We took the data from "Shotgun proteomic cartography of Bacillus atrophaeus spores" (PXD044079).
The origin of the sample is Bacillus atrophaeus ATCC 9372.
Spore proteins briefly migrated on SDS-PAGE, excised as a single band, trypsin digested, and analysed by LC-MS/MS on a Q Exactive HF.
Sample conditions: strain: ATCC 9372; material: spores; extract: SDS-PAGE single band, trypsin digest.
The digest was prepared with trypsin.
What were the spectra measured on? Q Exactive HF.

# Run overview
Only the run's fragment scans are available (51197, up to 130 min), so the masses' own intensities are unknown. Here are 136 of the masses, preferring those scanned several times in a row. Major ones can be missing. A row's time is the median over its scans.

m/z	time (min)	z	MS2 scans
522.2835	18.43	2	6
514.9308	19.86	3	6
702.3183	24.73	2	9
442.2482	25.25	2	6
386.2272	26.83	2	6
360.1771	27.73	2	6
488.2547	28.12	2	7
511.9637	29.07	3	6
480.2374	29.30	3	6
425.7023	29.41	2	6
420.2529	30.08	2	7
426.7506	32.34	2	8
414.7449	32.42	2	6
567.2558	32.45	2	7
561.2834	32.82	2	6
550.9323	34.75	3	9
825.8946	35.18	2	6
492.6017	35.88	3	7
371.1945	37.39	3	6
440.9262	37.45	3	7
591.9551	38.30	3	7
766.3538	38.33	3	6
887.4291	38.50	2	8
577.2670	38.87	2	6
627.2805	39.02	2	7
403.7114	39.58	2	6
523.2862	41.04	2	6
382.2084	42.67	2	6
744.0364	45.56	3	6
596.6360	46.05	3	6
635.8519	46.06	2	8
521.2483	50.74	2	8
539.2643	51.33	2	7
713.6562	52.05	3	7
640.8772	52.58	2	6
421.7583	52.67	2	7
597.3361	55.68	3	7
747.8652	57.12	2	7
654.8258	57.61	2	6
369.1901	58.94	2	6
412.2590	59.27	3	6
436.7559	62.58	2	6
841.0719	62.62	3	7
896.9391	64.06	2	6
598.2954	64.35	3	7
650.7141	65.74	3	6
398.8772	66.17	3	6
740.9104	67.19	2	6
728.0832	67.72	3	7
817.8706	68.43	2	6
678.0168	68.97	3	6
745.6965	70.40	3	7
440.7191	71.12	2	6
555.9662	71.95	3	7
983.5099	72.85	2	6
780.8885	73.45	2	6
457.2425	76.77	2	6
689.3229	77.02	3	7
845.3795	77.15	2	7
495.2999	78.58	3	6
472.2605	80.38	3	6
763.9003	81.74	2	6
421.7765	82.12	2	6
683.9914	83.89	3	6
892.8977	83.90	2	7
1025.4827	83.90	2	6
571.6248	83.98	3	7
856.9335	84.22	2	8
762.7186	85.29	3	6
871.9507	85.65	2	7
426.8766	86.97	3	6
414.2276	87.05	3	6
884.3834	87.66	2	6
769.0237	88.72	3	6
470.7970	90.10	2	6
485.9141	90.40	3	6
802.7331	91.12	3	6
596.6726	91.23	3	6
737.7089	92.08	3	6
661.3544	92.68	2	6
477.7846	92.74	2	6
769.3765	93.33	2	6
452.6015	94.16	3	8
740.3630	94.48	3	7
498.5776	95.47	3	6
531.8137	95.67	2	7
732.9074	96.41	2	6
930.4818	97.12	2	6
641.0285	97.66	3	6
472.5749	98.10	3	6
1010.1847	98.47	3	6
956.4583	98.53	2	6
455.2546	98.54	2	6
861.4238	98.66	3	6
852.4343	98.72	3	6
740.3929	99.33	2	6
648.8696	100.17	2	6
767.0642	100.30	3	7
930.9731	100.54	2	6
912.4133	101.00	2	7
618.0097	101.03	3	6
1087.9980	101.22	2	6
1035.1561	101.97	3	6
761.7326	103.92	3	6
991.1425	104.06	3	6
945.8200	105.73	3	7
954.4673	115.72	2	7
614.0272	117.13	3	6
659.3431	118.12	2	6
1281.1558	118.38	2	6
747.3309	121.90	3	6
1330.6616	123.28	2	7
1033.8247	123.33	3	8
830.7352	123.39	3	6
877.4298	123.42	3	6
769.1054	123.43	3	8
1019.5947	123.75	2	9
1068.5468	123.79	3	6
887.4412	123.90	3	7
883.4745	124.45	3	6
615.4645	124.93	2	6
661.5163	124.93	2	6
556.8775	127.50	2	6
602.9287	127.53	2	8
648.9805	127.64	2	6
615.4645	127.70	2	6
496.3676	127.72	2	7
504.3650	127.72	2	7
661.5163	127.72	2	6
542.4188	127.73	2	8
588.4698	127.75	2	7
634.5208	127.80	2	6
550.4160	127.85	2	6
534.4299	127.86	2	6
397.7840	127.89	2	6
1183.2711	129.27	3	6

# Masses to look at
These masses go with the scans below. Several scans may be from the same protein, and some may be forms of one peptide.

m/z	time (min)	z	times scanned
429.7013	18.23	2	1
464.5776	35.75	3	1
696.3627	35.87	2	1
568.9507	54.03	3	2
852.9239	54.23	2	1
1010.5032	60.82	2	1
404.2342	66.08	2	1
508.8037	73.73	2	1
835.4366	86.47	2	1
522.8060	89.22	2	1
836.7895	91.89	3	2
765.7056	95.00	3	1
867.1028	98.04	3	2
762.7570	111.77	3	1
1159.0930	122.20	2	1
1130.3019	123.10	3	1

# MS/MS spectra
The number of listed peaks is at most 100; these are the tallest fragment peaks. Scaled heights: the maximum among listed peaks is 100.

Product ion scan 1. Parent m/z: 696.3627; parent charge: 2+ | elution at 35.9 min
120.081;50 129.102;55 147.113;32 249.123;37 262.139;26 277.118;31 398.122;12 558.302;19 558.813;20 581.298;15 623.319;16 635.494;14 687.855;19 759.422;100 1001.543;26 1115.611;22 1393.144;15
Peak labels: 759.422 is y7, 129.102 is y1-18, 120.081 is imm(F), 249.123 is a2, 147.113 is y1, 277.118 is b2, 1001.543 is y10, 262.139 is y2, 1115.611 is y11, 687.855 is precursor-17(2+), 558.302 is y11(2+), 623.319 is b12(2+)
Shortlist:
1) FENGGKPVTSLDK (highly likely)

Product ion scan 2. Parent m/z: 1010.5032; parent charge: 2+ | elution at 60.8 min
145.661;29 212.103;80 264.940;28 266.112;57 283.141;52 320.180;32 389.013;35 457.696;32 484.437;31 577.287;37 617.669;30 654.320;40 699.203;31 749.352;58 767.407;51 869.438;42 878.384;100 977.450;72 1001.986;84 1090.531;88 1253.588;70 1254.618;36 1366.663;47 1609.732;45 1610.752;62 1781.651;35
Peak labels: 878.384 is y10, 1090.531 is y12, 1001.986 is precursor-17(2+), 212.103 is b2, 977.450 is y11, 1253.588 is y13, 749.352 is y9, 266.112 is b3-17, 283.141 is b3, 767.407 is b7, 1366.663 is y14, 869.438 is y17(2+), 654.320 is b6, 577.287 is y7, 1254.618 is b11-17
Shortlist:
1) NPAKNELYLVEGDSAGGSAK (highly likely)

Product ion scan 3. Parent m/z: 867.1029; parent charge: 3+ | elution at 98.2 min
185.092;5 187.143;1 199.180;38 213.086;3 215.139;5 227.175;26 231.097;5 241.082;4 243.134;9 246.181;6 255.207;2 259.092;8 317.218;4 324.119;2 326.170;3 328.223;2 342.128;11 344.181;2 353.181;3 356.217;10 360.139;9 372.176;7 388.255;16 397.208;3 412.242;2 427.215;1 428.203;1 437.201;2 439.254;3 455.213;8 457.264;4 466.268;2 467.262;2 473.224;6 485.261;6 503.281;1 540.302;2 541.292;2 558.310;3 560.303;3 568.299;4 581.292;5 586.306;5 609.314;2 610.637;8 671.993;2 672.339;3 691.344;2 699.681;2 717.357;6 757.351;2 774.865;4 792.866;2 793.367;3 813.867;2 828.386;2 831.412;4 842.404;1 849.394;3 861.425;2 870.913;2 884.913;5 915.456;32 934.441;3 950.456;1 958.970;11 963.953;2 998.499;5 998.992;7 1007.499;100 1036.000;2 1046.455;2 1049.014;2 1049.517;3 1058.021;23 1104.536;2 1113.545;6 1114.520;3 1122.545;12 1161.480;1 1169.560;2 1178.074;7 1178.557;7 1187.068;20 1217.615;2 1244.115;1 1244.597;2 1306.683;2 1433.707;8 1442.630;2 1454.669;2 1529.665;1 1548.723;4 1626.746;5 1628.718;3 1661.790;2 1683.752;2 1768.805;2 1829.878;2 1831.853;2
Peak labels: 1007.499 is y19(2+), 199.180 is a2, 915.456 is y17(2+), 227.175 is b2, 1058.021 is y20(2+), 1187.068 is y22(2+), 388.255 is y4, 1122.545 is y21(2+), 958.970 is y18(2+), 342.128 is EET-18 internal, 356.217 is b3, 243.134 is LE internal, 360.139 is EET internal, 259.092 is EE internal, 1433.707 is y13, 372.176 is LEE internal, 1178.557 is y22-17(2+), 998.992 is y19-17(2+), 485.261 is b4, 473.224 is LEET internal, 717.357 is y13(2+), 1113.545 is y21-18(2+), 246.181 is y2, 586.306 is b5, 215.139 is LE-28 internal, 581.292 is PSPALD internal, 185.092 is PS internal, 998.499 is y19-18(2+), 231.097 is ET internal, 831.412 is y15(2+), 317.218 is y3, 241.082 is EE-18 internal, 457.264 is a4, 774.865 is y14(2+), 568.299 is b5-18, 1548.723 is y14, 213.086 is ET-18 internal, 353.181 is PSPA internal, 558.310 is a5, 397.208 is PALD internal, 560.303 is y6, 1049.517 is y20-17(2+), 1104.536 is y10, 609.314 is y11(2+), 1217.615 is y11, 861.425 is precursor-17(3+), 691.344 is y7, 466.268 is PSPAL internal, 1049.014 is b19(2+), 328.223 is a3, 950.456 is y18-17(2+), 503.281 is y5
Shortlist:
1) LLEETPSPALDSEIREQMGDAAVK (almost certain)

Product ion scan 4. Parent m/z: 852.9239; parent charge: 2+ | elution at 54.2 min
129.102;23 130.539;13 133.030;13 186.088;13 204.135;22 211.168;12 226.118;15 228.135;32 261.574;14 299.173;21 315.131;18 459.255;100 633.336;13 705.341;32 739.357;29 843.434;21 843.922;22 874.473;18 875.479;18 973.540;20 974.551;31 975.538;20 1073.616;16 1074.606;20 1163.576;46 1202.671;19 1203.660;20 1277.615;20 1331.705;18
Peak labels: 459.255 is y5, 1163.576 is y11, 228.135 is b2, 705.341 is PSKNFM internal, 739.357 is y14(2+), 129.102 is y1-18, 204.135 is y2, 843.922 is precursor-18(2+), 299.173 is b3, 1277.615 is y12, 315.131 is NAE internal, 186.088 is NA internal
Shortlist:
1) INAENPSKNFMPSAGK (highly likely)

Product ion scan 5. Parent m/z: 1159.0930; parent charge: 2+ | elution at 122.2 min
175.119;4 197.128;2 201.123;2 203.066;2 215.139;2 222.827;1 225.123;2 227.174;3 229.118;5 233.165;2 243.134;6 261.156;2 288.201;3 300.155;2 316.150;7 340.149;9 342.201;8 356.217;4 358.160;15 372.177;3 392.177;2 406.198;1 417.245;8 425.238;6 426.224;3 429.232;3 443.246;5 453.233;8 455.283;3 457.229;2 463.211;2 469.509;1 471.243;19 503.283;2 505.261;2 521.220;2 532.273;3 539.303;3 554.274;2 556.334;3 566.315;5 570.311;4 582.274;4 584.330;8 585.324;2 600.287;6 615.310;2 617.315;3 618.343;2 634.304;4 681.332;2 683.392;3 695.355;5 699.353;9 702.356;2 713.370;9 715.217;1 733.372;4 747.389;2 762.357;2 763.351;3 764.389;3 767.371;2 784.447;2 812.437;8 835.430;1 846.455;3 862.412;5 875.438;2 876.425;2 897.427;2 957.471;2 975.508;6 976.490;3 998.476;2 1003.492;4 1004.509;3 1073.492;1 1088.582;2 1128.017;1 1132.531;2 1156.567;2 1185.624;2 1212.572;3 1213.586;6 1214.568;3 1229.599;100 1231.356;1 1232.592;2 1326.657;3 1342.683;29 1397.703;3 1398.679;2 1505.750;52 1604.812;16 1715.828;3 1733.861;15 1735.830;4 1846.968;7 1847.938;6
Peak labels: 1229.599 is y10, 1505.750 is y12, 1342.683 is y11, 471.243 is b4, 1604.812 is y13, 358.160 is b3, 1733.861 is y14, 713.370 is b6, 340.149 is b3-18, 812.437 is b7, 417.245 is y3, 342.201 is LDI internal, 453.233 is b4-18, 584.330 is b5, 1846.968 is y15, 243.134 is b2, 975.508 is b8, 695.355 is b6-18, 229.118 is LD internal, 443.246 is a4, 566.315 is b5-18, 1003.492 is y8, 175.119 is y1, 356.217 is ILE internal, 455.283 is LDIL internal, 288.201 is y2, 1715.828 is y14-18, 532.273 is y4, 1212.572 is y10-17, 227.174 is IL internal, 556.334 is a5, 215.139 is a2, 1185.624 is b10, 505.261 is LEVY internal, 201.123 is LD-28 internal, 762.357 is y6, 1132.531 is y9, 225.123 is b2-18, 875.438 is y7, 1088.582 is b9, 615.310 is y10(2+), 784.447 is a7, 392.177 is EVY internal
Shortlist:
1) ELDILEVYLPEQLTEDELR (almost certain)
Looks chimeric with: SDILFFNTLFDENASNHLAIGSAYAFNIEGGK/3 at m/z 1159.24, with 203.066 is b2, 261.156 is y3, 316.150 is b3, 429.232 is b4, 503.283 is y5, 764.389 is y7, 835.430 is y8, 1156.567 is y11, 1213.586 is y12, 1397.703 is y14

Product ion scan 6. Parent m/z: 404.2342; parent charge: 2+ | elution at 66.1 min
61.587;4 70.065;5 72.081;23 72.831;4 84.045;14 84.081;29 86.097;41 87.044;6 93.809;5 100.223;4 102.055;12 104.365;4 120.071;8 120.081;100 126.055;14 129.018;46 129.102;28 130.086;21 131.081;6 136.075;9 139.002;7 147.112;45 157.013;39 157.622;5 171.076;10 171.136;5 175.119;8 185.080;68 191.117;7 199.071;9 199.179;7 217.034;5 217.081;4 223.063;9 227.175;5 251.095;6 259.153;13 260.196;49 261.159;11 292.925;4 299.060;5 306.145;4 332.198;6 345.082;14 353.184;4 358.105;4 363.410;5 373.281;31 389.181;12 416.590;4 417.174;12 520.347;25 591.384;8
Peak labels: 120.081 is imm(F), 260.196 is y2, 147.112 is y1, 86.097 is imm(L/I), 373.281 is y3, 84.081 is imm(K-17), 129.102 is y1-18, 520.347 is y4, 130.086 is y1-17, 84.045 is imm(E-18), 102.055 is a1, 417.174 is b4-18, 261.159 is FL internal, 199.071 is b2-18, 591.384 is y5, 199.179 is LL-28 internal, 332.198 is AFL internal, 227.175 is LL internal, 306.145 is SAF internal, 217.081 is b2
Shortlist:
1) ESAFLLK (almost certain)

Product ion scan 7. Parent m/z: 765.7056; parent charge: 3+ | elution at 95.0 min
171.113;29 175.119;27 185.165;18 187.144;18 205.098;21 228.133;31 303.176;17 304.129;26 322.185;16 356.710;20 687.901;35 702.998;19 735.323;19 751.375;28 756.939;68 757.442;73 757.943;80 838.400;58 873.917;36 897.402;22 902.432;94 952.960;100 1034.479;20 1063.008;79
Peak labels: 952.960 is y16(2+), 902.432 is y15(2+), 1063.008 is y18(2+), 838.400 is y13(2+), 873.917 is y14(2+), 228.133 is b3, 171.113 is b2, 751.375 is y5, 175.119 is y1, 1034.479 is y17(2+), 303.176 is y2
Shortlist:
1) AVGYTGAGTVEFIYDYREQR (highly likely)

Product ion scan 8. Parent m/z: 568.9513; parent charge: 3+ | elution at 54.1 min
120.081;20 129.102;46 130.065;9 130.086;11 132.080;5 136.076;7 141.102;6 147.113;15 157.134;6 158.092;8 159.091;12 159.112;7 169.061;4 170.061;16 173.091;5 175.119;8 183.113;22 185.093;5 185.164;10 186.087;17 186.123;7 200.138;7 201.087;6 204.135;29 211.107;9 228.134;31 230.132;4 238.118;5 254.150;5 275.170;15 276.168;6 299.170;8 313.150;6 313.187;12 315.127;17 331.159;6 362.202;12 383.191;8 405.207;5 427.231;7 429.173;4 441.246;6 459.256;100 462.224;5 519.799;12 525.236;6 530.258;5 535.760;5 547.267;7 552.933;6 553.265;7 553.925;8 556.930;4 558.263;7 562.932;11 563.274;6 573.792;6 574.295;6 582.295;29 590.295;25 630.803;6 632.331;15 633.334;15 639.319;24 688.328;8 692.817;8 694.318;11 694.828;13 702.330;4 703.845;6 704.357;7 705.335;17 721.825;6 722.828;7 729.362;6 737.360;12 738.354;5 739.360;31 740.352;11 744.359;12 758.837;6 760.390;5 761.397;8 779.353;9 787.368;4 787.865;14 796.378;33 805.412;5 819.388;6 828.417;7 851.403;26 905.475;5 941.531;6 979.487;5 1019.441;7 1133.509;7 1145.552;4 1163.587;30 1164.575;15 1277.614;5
Same neutral mass as scan 4, in a different charge state and at about the same time. Shared peaks include scan 4's b2, b3, y2, y5, y11, y12 and y14(2+).
Peak labels: 459.256 is y5, 129.102 is y1-18, 796.378 is y15(2+), 739.360 is y14(2+), 228.134 is b2, 1163.587 is y11, 582.295 is y11(2+), 204.135 is y2, 851.403 is y8, 590.295 is y6, 639.319 is b6, 120.081 is imm(F), 705.335 is PSKNFM internal, 315.127 is NAE internal, 186.087 is NA internal, 147.113 is y1, 275.170 is y3, 787.865 is y15-17(2+), 694.828 is y13-18(2+), 313.187 is PSK internal, 737.360 is y7, 362.202 is y4, 130.086 is y1-17, 211.107 is b2-17, 299.170 is b3, 158.092 is NA-28 internal, 186.123 is y2-18, 200.138 is a2, 427.231 is NPSK internal, 441.246 is y5-18, 703.845 is y13(2+), 574.295 is PSKNF internal, 630.803 is y12-17(2+), 313.150 is PSAG internal, 573.792 is y11-17(2+), 563.274 is precursor-17(3+), 201.087 is AE internal, 525.236 is b5-17, 1277.614 is y12, 979.487 is y9, 185.093 is PS internal, 173.091 is y4-17(2+), 429.173 is NAEN internal, 230.132 is y5(2+), 787.368 is y15-18(2+)
Shortlist:
1) INAENPSKNFMPSAGK (almost certain)

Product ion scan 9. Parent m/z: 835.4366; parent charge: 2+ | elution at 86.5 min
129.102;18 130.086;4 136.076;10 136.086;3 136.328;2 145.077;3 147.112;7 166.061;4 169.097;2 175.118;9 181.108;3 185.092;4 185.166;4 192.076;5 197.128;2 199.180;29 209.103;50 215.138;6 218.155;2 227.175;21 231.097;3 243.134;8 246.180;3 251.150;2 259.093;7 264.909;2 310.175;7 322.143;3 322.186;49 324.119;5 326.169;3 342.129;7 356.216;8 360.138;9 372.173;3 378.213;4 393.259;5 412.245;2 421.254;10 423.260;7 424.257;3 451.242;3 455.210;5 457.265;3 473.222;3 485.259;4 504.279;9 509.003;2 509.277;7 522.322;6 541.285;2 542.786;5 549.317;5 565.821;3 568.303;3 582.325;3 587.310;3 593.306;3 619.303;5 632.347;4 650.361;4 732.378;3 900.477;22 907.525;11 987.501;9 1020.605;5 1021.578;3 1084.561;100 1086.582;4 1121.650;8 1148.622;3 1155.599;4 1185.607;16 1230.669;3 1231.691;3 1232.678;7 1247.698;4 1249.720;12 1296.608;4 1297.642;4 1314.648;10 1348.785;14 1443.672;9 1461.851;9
Compared with scan 3, this peptide measures about 929.43 Da lighter. Recurring here: scan 3's b2, b3 and b4. Moved by the same mass, divided by the ion's charge: that scan's y13 to 504.279 (y4 here), y14 to 619.303 (y5 here), y19(2+) to 542.786 (y10(2+) here), y20(2+) to 593.306 (y11(2+) here).
Peak labels: 1084.561 is y10, 199.180 is a2, 900.477 is y8, 227.175 is b2, 1185.607 is y11, 1314.648 is y12, 504.279 is y4, 360.138 is EET internal, 175.118 is y1, 987.501 is y9, 356.216 is b3, 342.129 is EET-18 internal, 619.303 is y5, 542.786 is y10(2+), 485.259 is b4, 473.222 is LEET internal, 457.265 is a4, 372.173 is LEE internal, 593.306 is y11(2+)
Shortlist:
1) LLEETPSPALDSEIR (almost certain)
Looks chimeric with: AHLVQTIGNTIVLYK/2 at m/z 835.48, with 147.112 is y1, 209.103 is b2, 310.175 is y2, 322.186 is b3, 421.254 is b4, 423.260 is y3, 650.361 is b6, 907.525 is y8, 1020.605 is y9, 1121.650 is y10, 1247.698 is b12, 1348.785 is y12

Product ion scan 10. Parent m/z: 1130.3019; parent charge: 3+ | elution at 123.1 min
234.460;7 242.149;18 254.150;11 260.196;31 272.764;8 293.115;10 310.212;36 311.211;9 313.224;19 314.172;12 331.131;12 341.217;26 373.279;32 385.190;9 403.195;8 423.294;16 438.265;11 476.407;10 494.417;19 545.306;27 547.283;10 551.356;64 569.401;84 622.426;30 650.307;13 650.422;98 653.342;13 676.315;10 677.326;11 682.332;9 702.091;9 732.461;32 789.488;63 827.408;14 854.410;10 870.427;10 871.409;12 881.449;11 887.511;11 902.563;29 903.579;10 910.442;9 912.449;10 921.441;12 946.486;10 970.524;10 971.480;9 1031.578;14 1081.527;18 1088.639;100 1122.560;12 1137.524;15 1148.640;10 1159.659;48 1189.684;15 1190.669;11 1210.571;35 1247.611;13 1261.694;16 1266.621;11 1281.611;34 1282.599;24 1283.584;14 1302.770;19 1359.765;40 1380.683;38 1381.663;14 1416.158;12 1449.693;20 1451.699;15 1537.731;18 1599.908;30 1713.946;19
Peak labels: 1088.639 is y10, 650.422 is b7, 569.401 is y5, 551.356 is b6, 789.488 is y7, 1159.659 is y11, 1359.765 is y13, 310.212 is VPI internal, 732.461 is y6, 373.279 is y3, 260.196 is y2, 622.426 is a7, 902.563 is y8, 341.217 is b4, 1302.770 is b14, 1713.946 is b18-17, 313.224 is a4, 242.149 is b3, 423.294 is PVII internal, 1189.684 is b13, 438.265 is b5, 254.150 is GVP internal, 1148.640 is y22-17(2+)
Shortlist:
1) LAGVPIVPGSQGIINNAEEAVSLAGEIGYPVIIK (highly likely)

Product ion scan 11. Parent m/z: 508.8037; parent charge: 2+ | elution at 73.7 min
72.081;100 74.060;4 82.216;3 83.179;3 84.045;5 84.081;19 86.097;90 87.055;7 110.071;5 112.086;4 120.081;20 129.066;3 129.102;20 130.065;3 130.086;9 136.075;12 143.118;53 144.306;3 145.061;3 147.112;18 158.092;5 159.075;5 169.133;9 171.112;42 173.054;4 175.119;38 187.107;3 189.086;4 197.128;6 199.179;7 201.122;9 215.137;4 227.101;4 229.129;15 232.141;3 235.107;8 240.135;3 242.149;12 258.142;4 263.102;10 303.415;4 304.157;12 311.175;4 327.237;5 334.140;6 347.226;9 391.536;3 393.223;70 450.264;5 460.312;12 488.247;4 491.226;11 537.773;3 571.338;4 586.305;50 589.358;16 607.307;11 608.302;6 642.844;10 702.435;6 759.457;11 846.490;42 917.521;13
Peak labels: 72.081 is imm(V), 86.097 is imm(L/I), 143.118 is a2, 171.112 is b2, 846.490 is y8, 129.102 is y1-18, 84.081 is imm(K-17), 147.112 is y1, 589.358 is y5, 917.521 is y9, 460.312 is y4, 759.457 is y7, 130.086 is y1-17, 201.122 is LS internal, 347.226 is y3, 702.435 is y6, 84.045 is imm(E-18), 450.264 is y9-18(2+), 159.075 is AS internal, 571.338 is y5-18, 258.142 is b3, 145.061 is SG internal, 240.135 is b3-18
Shortlist:
1) VASGIELSLK (almost certain)

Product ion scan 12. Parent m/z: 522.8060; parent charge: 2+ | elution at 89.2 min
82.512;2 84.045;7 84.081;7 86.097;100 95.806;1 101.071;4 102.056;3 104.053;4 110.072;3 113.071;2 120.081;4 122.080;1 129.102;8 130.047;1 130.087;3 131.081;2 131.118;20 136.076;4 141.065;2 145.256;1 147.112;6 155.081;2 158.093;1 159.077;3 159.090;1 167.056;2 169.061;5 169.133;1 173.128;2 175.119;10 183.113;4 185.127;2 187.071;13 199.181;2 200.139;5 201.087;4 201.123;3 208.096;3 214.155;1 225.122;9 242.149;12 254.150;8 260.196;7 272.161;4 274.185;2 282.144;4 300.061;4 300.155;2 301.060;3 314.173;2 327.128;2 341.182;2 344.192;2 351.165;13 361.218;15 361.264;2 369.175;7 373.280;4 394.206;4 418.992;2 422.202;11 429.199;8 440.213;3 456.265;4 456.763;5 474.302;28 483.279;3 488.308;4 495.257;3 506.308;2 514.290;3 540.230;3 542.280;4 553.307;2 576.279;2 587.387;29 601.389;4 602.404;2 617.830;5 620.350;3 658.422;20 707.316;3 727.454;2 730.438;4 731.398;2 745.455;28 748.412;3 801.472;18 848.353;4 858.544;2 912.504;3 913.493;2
Peak labels: 86.097 is imm(L/I), 587.387 is y5, 474.302 is y4, 745.455 is y7, 658.422 is y6, 361.218 is y3, 187.071 is b2, 175.119 is y1, 369.175 is b4-18, 84.045 is imm(E-18), 169.061 is b2-18, 282.144 is b3-18, 183.113 is LS-18 internal, 272.161 is a3, 102.056 is a1, 201.123 is LS internal, 159.077 is a2, 440.213 is b5-18, 514.290 is precursor-17(2+), 300.155 is b3, 173.128 is LS-28 internal, 274.185 is y2, 344.192 is y3-17, 858.544 is y8, 185.127 is AI internal, 158.093 is y1-17
Shortlist:
1) EGLSAIISVR (almost certain)
Looks chimeric with: LQAELDILK/2 at m/z 521.81, with 147.112 is y1, 242.149 is b2, 260.196 is y2, 373.280 is y3, 488.308 is y4, 601.389 is y5, 801.472 is y7

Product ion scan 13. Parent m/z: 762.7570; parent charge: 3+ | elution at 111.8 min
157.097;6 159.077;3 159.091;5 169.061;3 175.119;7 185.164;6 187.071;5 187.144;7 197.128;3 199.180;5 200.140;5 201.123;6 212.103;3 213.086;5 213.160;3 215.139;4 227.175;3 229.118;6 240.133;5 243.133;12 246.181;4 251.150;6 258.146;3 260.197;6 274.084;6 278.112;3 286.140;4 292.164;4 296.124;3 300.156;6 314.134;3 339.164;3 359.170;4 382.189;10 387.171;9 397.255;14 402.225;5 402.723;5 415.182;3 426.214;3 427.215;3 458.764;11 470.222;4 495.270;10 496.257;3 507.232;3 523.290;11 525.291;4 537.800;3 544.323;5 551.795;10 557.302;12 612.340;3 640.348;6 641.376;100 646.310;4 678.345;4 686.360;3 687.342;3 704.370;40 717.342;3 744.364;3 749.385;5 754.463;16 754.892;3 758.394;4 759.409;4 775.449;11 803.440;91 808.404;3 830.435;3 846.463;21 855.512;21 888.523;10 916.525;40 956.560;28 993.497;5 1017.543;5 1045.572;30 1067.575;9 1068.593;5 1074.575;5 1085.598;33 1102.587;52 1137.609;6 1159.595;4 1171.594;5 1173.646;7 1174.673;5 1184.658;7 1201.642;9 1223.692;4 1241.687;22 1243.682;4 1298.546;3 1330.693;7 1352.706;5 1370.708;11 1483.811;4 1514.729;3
Peak labels: 641.376 is y5, 803.440 is b7, 1102.587 is b10, 704.370 is b6, 916.525 is b8, 1085.598 is y9, 1045.572 is b9, 956.560 is y8, 1241.687 is y11, 855.512 is y7, 754.463 is y6, 397.255 is y3, 243.133 is IE internal, 557.302 is b5, 775.449 is a7, 458.764 is b8(2+), 1370.708 is y12, 523.290 is b9(2+), 888.523 is a8, 495.270 is IPFH internal, 382.189 is PFH internal, 551.795 is b10(2+), 1201.642 is b11, 1067.575 is y9-18, 1184.658 is y10, 187.144 is TI-28 internal, 1330.693 is b12, 251.150 is HL internal, 185.164 is VI-28 internal, 300.156 is IEG internal, 260.197 is y2, 157.097 is GV internal, 201.123 is LS internal, 229.118 is VE internal, 402.723 is b7(2+) iso1, 544.323 is y4, 402.225 is b7(2+), 187.071 is EG internal, 1352.706 is y12-18, 286.140 is EGV internal, 1223.692 is y11-18, 215.139 is TI internal, 758.394 is b14-17(2+), 1483.811 is y13, 415.182 is EGVE internal, 159.077 is EG-28 internal, 612.340 is y11-18(2+), 687.342 is b6-17, 686.360 is b6-18, 213.160 is VI internal, 197.128 is TI-18 internal, 169.061 is EG-18 internal
Shortlist:
1) RALSEFVIEGVETTIPFHLK (almost certain)

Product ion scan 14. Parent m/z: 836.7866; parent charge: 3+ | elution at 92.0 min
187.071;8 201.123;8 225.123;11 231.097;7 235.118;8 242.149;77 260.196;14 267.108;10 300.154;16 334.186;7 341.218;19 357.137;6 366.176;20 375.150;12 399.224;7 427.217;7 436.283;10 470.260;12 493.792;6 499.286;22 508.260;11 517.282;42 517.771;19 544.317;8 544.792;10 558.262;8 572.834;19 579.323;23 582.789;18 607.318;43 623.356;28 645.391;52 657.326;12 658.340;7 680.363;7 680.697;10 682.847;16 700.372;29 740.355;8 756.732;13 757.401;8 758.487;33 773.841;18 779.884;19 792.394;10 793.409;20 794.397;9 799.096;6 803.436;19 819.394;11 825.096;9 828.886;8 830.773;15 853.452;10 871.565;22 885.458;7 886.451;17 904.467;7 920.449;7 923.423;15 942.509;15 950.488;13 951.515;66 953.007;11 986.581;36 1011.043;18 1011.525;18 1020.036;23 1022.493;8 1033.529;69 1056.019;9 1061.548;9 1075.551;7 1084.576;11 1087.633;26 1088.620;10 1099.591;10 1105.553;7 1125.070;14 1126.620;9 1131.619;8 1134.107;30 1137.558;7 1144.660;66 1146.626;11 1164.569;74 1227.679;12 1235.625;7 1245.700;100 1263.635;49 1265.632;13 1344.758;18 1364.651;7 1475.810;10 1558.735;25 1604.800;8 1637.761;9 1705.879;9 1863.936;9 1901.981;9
Peak labels: 1245.700 is y11, 242.149 is b2, 1164.569 is b10, 1033.529 is b9, 1144.660 is y10, 951.515 is y17(2+), 645.391 is y5, 1263.635 is b11, 607.318 is b5, 986.581 is y8, 1134.107 is y20(2+), 623.356 is y11(2+), 1087.633 is y9, 579.323 is a5, 1020.036 is y18(2+), 871.565 is y7, 499.286 is y4-18, 366.176 is VEH internal, 572.834 is y10(2+), 803.436 is b7, 341.218 is b3, 1344.758 is y12, 1011.043 is y18-18(2+), 1011.525 is y18-17(2+), 582.789 is b10(2+), 682.847 is b12(2+), 830.773 is precursor-18(3+), 942.509 is y17-18(2+), 1125.070 is b20(2+), 260.196 is y2, 657.326 is PVTEMV internal, 375.150 is TGTD internal, 1227.679 is y11-18, 470.260 is b4, 508.260 is b9-18(2+), 225.123 is b2-17, 819.394 is b15(2+), 1084.576 is y19(2+), 853.452 is y15(2+), 436.283 is y7(2+), 1475.810 is y13, 267.108 is EH internal, 1863.936 is b17, 1705.879 is y15, 1637.761 is b15, 558.262 is PVTEM internal, 201.123 is VT internal, 235.118 is HP internal, 544.317 is y9(2+), 427.217 is PVTE internal, 231.097 is TE internal, 334.186 is HPV internal, 1075.551 is y19-18(2+), 493.792 is y8(2+)
Shortlist:
1) IQVEHPVTEMVTGTDLIKEQIK (almost certain)

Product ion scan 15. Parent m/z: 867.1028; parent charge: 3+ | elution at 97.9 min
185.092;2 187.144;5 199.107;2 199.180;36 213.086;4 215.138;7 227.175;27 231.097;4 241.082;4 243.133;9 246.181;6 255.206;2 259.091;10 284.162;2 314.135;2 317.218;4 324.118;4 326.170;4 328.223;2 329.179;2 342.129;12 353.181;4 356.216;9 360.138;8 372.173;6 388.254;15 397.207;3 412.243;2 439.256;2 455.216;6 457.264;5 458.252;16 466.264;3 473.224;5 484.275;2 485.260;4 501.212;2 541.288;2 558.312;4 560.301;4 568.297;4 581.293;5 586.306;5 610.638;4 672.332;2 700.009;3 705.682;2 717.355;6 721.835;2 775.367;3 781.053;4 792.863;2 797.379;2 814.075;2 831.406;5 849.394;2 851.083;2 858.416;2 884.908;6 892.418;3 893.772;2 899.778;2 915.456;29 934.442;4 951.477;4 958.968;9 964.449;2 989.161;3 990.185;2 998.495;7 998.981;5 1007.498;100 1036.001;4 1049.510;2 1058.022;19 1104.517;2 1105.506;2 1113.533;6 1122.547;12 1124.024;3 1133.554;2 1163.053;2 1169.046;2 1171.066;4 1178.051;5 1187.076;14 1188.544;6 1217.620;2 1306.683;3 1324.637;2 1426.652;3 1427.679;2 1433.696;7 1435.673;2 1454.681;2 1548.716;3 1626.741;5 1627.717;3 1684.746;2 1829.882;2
The same precursor as scan 3 and at about the same time. The peaks in common include that scan's y14, y15(2+), y17(2+), y18(2+), y19(2+), y20(2+), y21(2+) and y22(2+).
Peak labels: 1007.498 is y19(2+), 199.180 is a2, 915.456 is y17(2+), 227.175 is b2, 1058.022 is y20(2+), 388.254 is y4, 1187.076 is y22(2+), 342.129 is EET-18 internal, 1122.547 is y21(2+), 259.091 is EE internal, 958.968 is y18(2+), 243.133 is LE internal, 356.216 is b3, 360.138 is EET internal, 215.138 is LE-28 internal, 998.495 is y19-18(2+), 1433.696 is y13, 1113.533 is y21-18(2+), 717.355 is y13(2+), 372.173 is LEE internal, 246.181 is y2, 998.981 is y19-17(2+), 581.293 is PSPALD internal, 1178.051 is y22-18(2+), 831.406 is y15(2+), 586.306 is b5, 457.264 is a4, 473.224 is LEET internal, 231.097 is ET internal, 485.260 is b4, 241.082 is EE-18 internal, 568.297 is b5-18, 353.181 is PSPA internal, 317.218 is y3, 558.312 is a5, 213.086 is ET-18 internal, 560.301 is y6, 466.264 is PSPAL internal, 397.207 is PALD internal, 1548.716 is y14, 185.092 is PS internal, 1217.620 is y11, 1049.510 is y20-17(2+), 1829.882 is y17, 1169.046 is b22-17(2+), 858.416 is y16-17(2+), 328.223 is a3, 199.107 is TP internal
Shortlist:
1) LLEETPSPALDSEIREQMGDAAVK (almost certain)

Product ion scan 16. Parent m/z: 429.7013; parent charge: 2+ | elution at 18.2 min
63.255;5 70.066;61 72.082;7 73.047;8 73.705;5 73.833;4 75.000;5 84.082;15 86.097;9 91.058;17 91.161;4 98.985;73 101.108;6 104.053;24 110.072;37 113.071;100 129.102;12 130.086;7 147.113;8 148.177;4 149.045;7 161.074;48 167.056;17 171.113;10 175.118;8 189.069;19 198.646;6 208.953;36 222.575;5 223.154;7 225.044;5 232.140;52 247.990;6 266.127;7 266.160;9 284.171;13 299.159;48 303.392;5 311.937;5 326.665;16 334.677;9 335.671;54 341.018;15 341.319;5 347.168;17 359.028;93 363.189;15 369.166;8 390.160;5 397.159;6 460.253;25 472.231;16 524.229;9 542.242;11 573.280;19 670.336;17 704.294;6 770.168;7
Peak labels: 70.066 is imm(P), 335.671 is y6(2+), 161.074 is a2, 110.072 is imm(H), 104.053 is imm(M), 189.069 is b2, 573.280 is y5, 670.336 is y6, 472.231 is y4, 326.665 is y6-18(2+), 84.082 is imm(K-17), 284.171 is y2, 129.102 is y1-18, 266.160 is y2-18, 524.229 is PTGMH internal, 147.113 is y1, 130.086 is y1-17, 101.108 is imm(K)
Shortlist:
1) GMPTGMHK (almost certain)

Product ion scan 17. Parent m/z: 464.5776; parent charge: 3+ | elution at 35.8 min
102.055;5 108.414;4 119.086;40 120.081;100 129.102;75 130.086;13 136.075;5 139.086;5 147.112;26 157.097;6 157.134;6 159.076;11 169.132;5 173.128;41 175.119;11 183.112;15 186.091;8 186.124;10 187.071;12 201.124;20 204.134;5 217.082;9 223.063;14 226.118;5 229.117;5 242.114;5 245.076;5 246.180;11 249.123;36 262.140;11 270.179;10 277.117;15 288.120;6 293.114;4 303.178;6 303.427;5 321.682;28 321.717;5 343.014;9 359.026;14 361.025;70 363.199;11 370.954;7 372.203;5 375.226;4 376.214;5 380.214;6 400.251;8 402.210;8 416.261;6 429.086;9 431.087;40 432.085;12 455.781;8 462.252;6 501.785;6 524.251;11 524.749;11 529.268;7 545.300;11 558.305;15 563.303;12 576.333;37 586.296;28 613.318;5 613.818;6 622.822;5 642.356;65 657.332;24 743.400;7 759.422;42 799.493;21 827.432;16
The same neutral mass as scan 1, in a different charge state and at about the same time. Shared peaks include that scan's b2, y1, y2, y7 and y11(2+).
Peak labels: 120.081 is imm(F), 129.102 is y1-18, 759.422 is y7, 249.123 is a2, 147.112 is y1, 558.305 is y11(2+), 277.117 is b2, 130.086 is y1-17, 563.303 is y5, 262.140 is y2, 545.300 is y5-18, 462.252 is y4, 380.214 is y7(2+), 613.818 is y12-18(2+), 622.822 is y12(2+), 102.055 is imm(E), 613.318 is PVTSLD internal, 375.226 is y3
Shortlist:
1) FENGGKPVTSLDK (almost certain)
Looks chimeric with: DATPEQLR/2 at m/z 465.24, with 175.119 is y1, 187.071 is b2, 288.120 is b3, 416.261 is y3, 642.356 is y5, 743.400 is y6

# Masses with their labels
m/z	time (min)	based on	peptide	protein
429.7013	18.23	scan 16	GMPTGMHK	parE
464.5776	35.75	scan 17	FENGGKPVTSLDK	parE
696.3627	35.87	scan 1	FENGGKPVTSLDK	parE
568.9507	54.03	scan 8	INAENPSKNFMPSAGK	Biotin carboxylase (A0ABN3ZAQ7)
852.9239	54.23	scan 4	INAENPSKNFMPSAGK	Biotin carboxylase (A0ABN3ZAQ7)
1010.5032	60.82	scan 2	NPAKNELYLVEGDSAGGSAK	parE
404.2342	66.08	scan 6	ESAFLLK	parE
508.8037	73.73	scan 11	VASGIELSLK	Biotin carboxylase (A0ABN3ZAQ7)
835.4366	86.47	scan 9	LLEETPSPALDSEIR	Biotin carboxylase (A0ABN3ZAQ7)
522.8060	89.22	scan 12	EGLSAIISVR	parE
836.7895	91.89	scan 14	IQVEHPVTEMVTGTDLIKEQIK	Biotin carboxylase (A0ABN3ZAQ7)
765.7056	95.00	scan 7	AVGYTGAGTVEFIYDYREQR	Biotin carboxylase (A0ABN3ZAQ7)
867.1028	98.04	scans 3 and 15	LLEETPSPALDSEIREQMGDAAVK	Biotin carboxylase (A0ABN3ZAQ7)
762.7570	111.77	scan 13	RALSEFVIEGVETTIPFHLK	Biotin carboxylase (A0ABN3ZAQ7)
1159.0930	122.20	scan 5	ELDILEVYLPEQLTEDELR	GatB/YqeY domain-containing protein (A0ABN3ZAZ7)
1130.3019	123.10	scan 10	LAGVPIVPGSQGIINNAEEAVSLAGEIGYPVIIK	Biotin carboxylase (A0ABN3ZAQ7)

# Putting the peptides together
- Scans 1, 2, 6, 12, 16 and 17: 5 peptides of DNA topoisomerase 4 subunit B (parE, A0ABM5LWY9). These scans cover residues 81-88, 148-160, 196-202, 319-328 and 420-439 of its 656 residues.
- Scans 3, 4, 7, 8, 9, 10, 11, 13, 14 and 15: 8 peptides of Biotin carboxylase (BATR1942_10485, A0ABN3ZAQ7). These scans cover residues 125-158, 238-261, 265-284, 294-325, 340-355 and 406-425 of its 450 residues.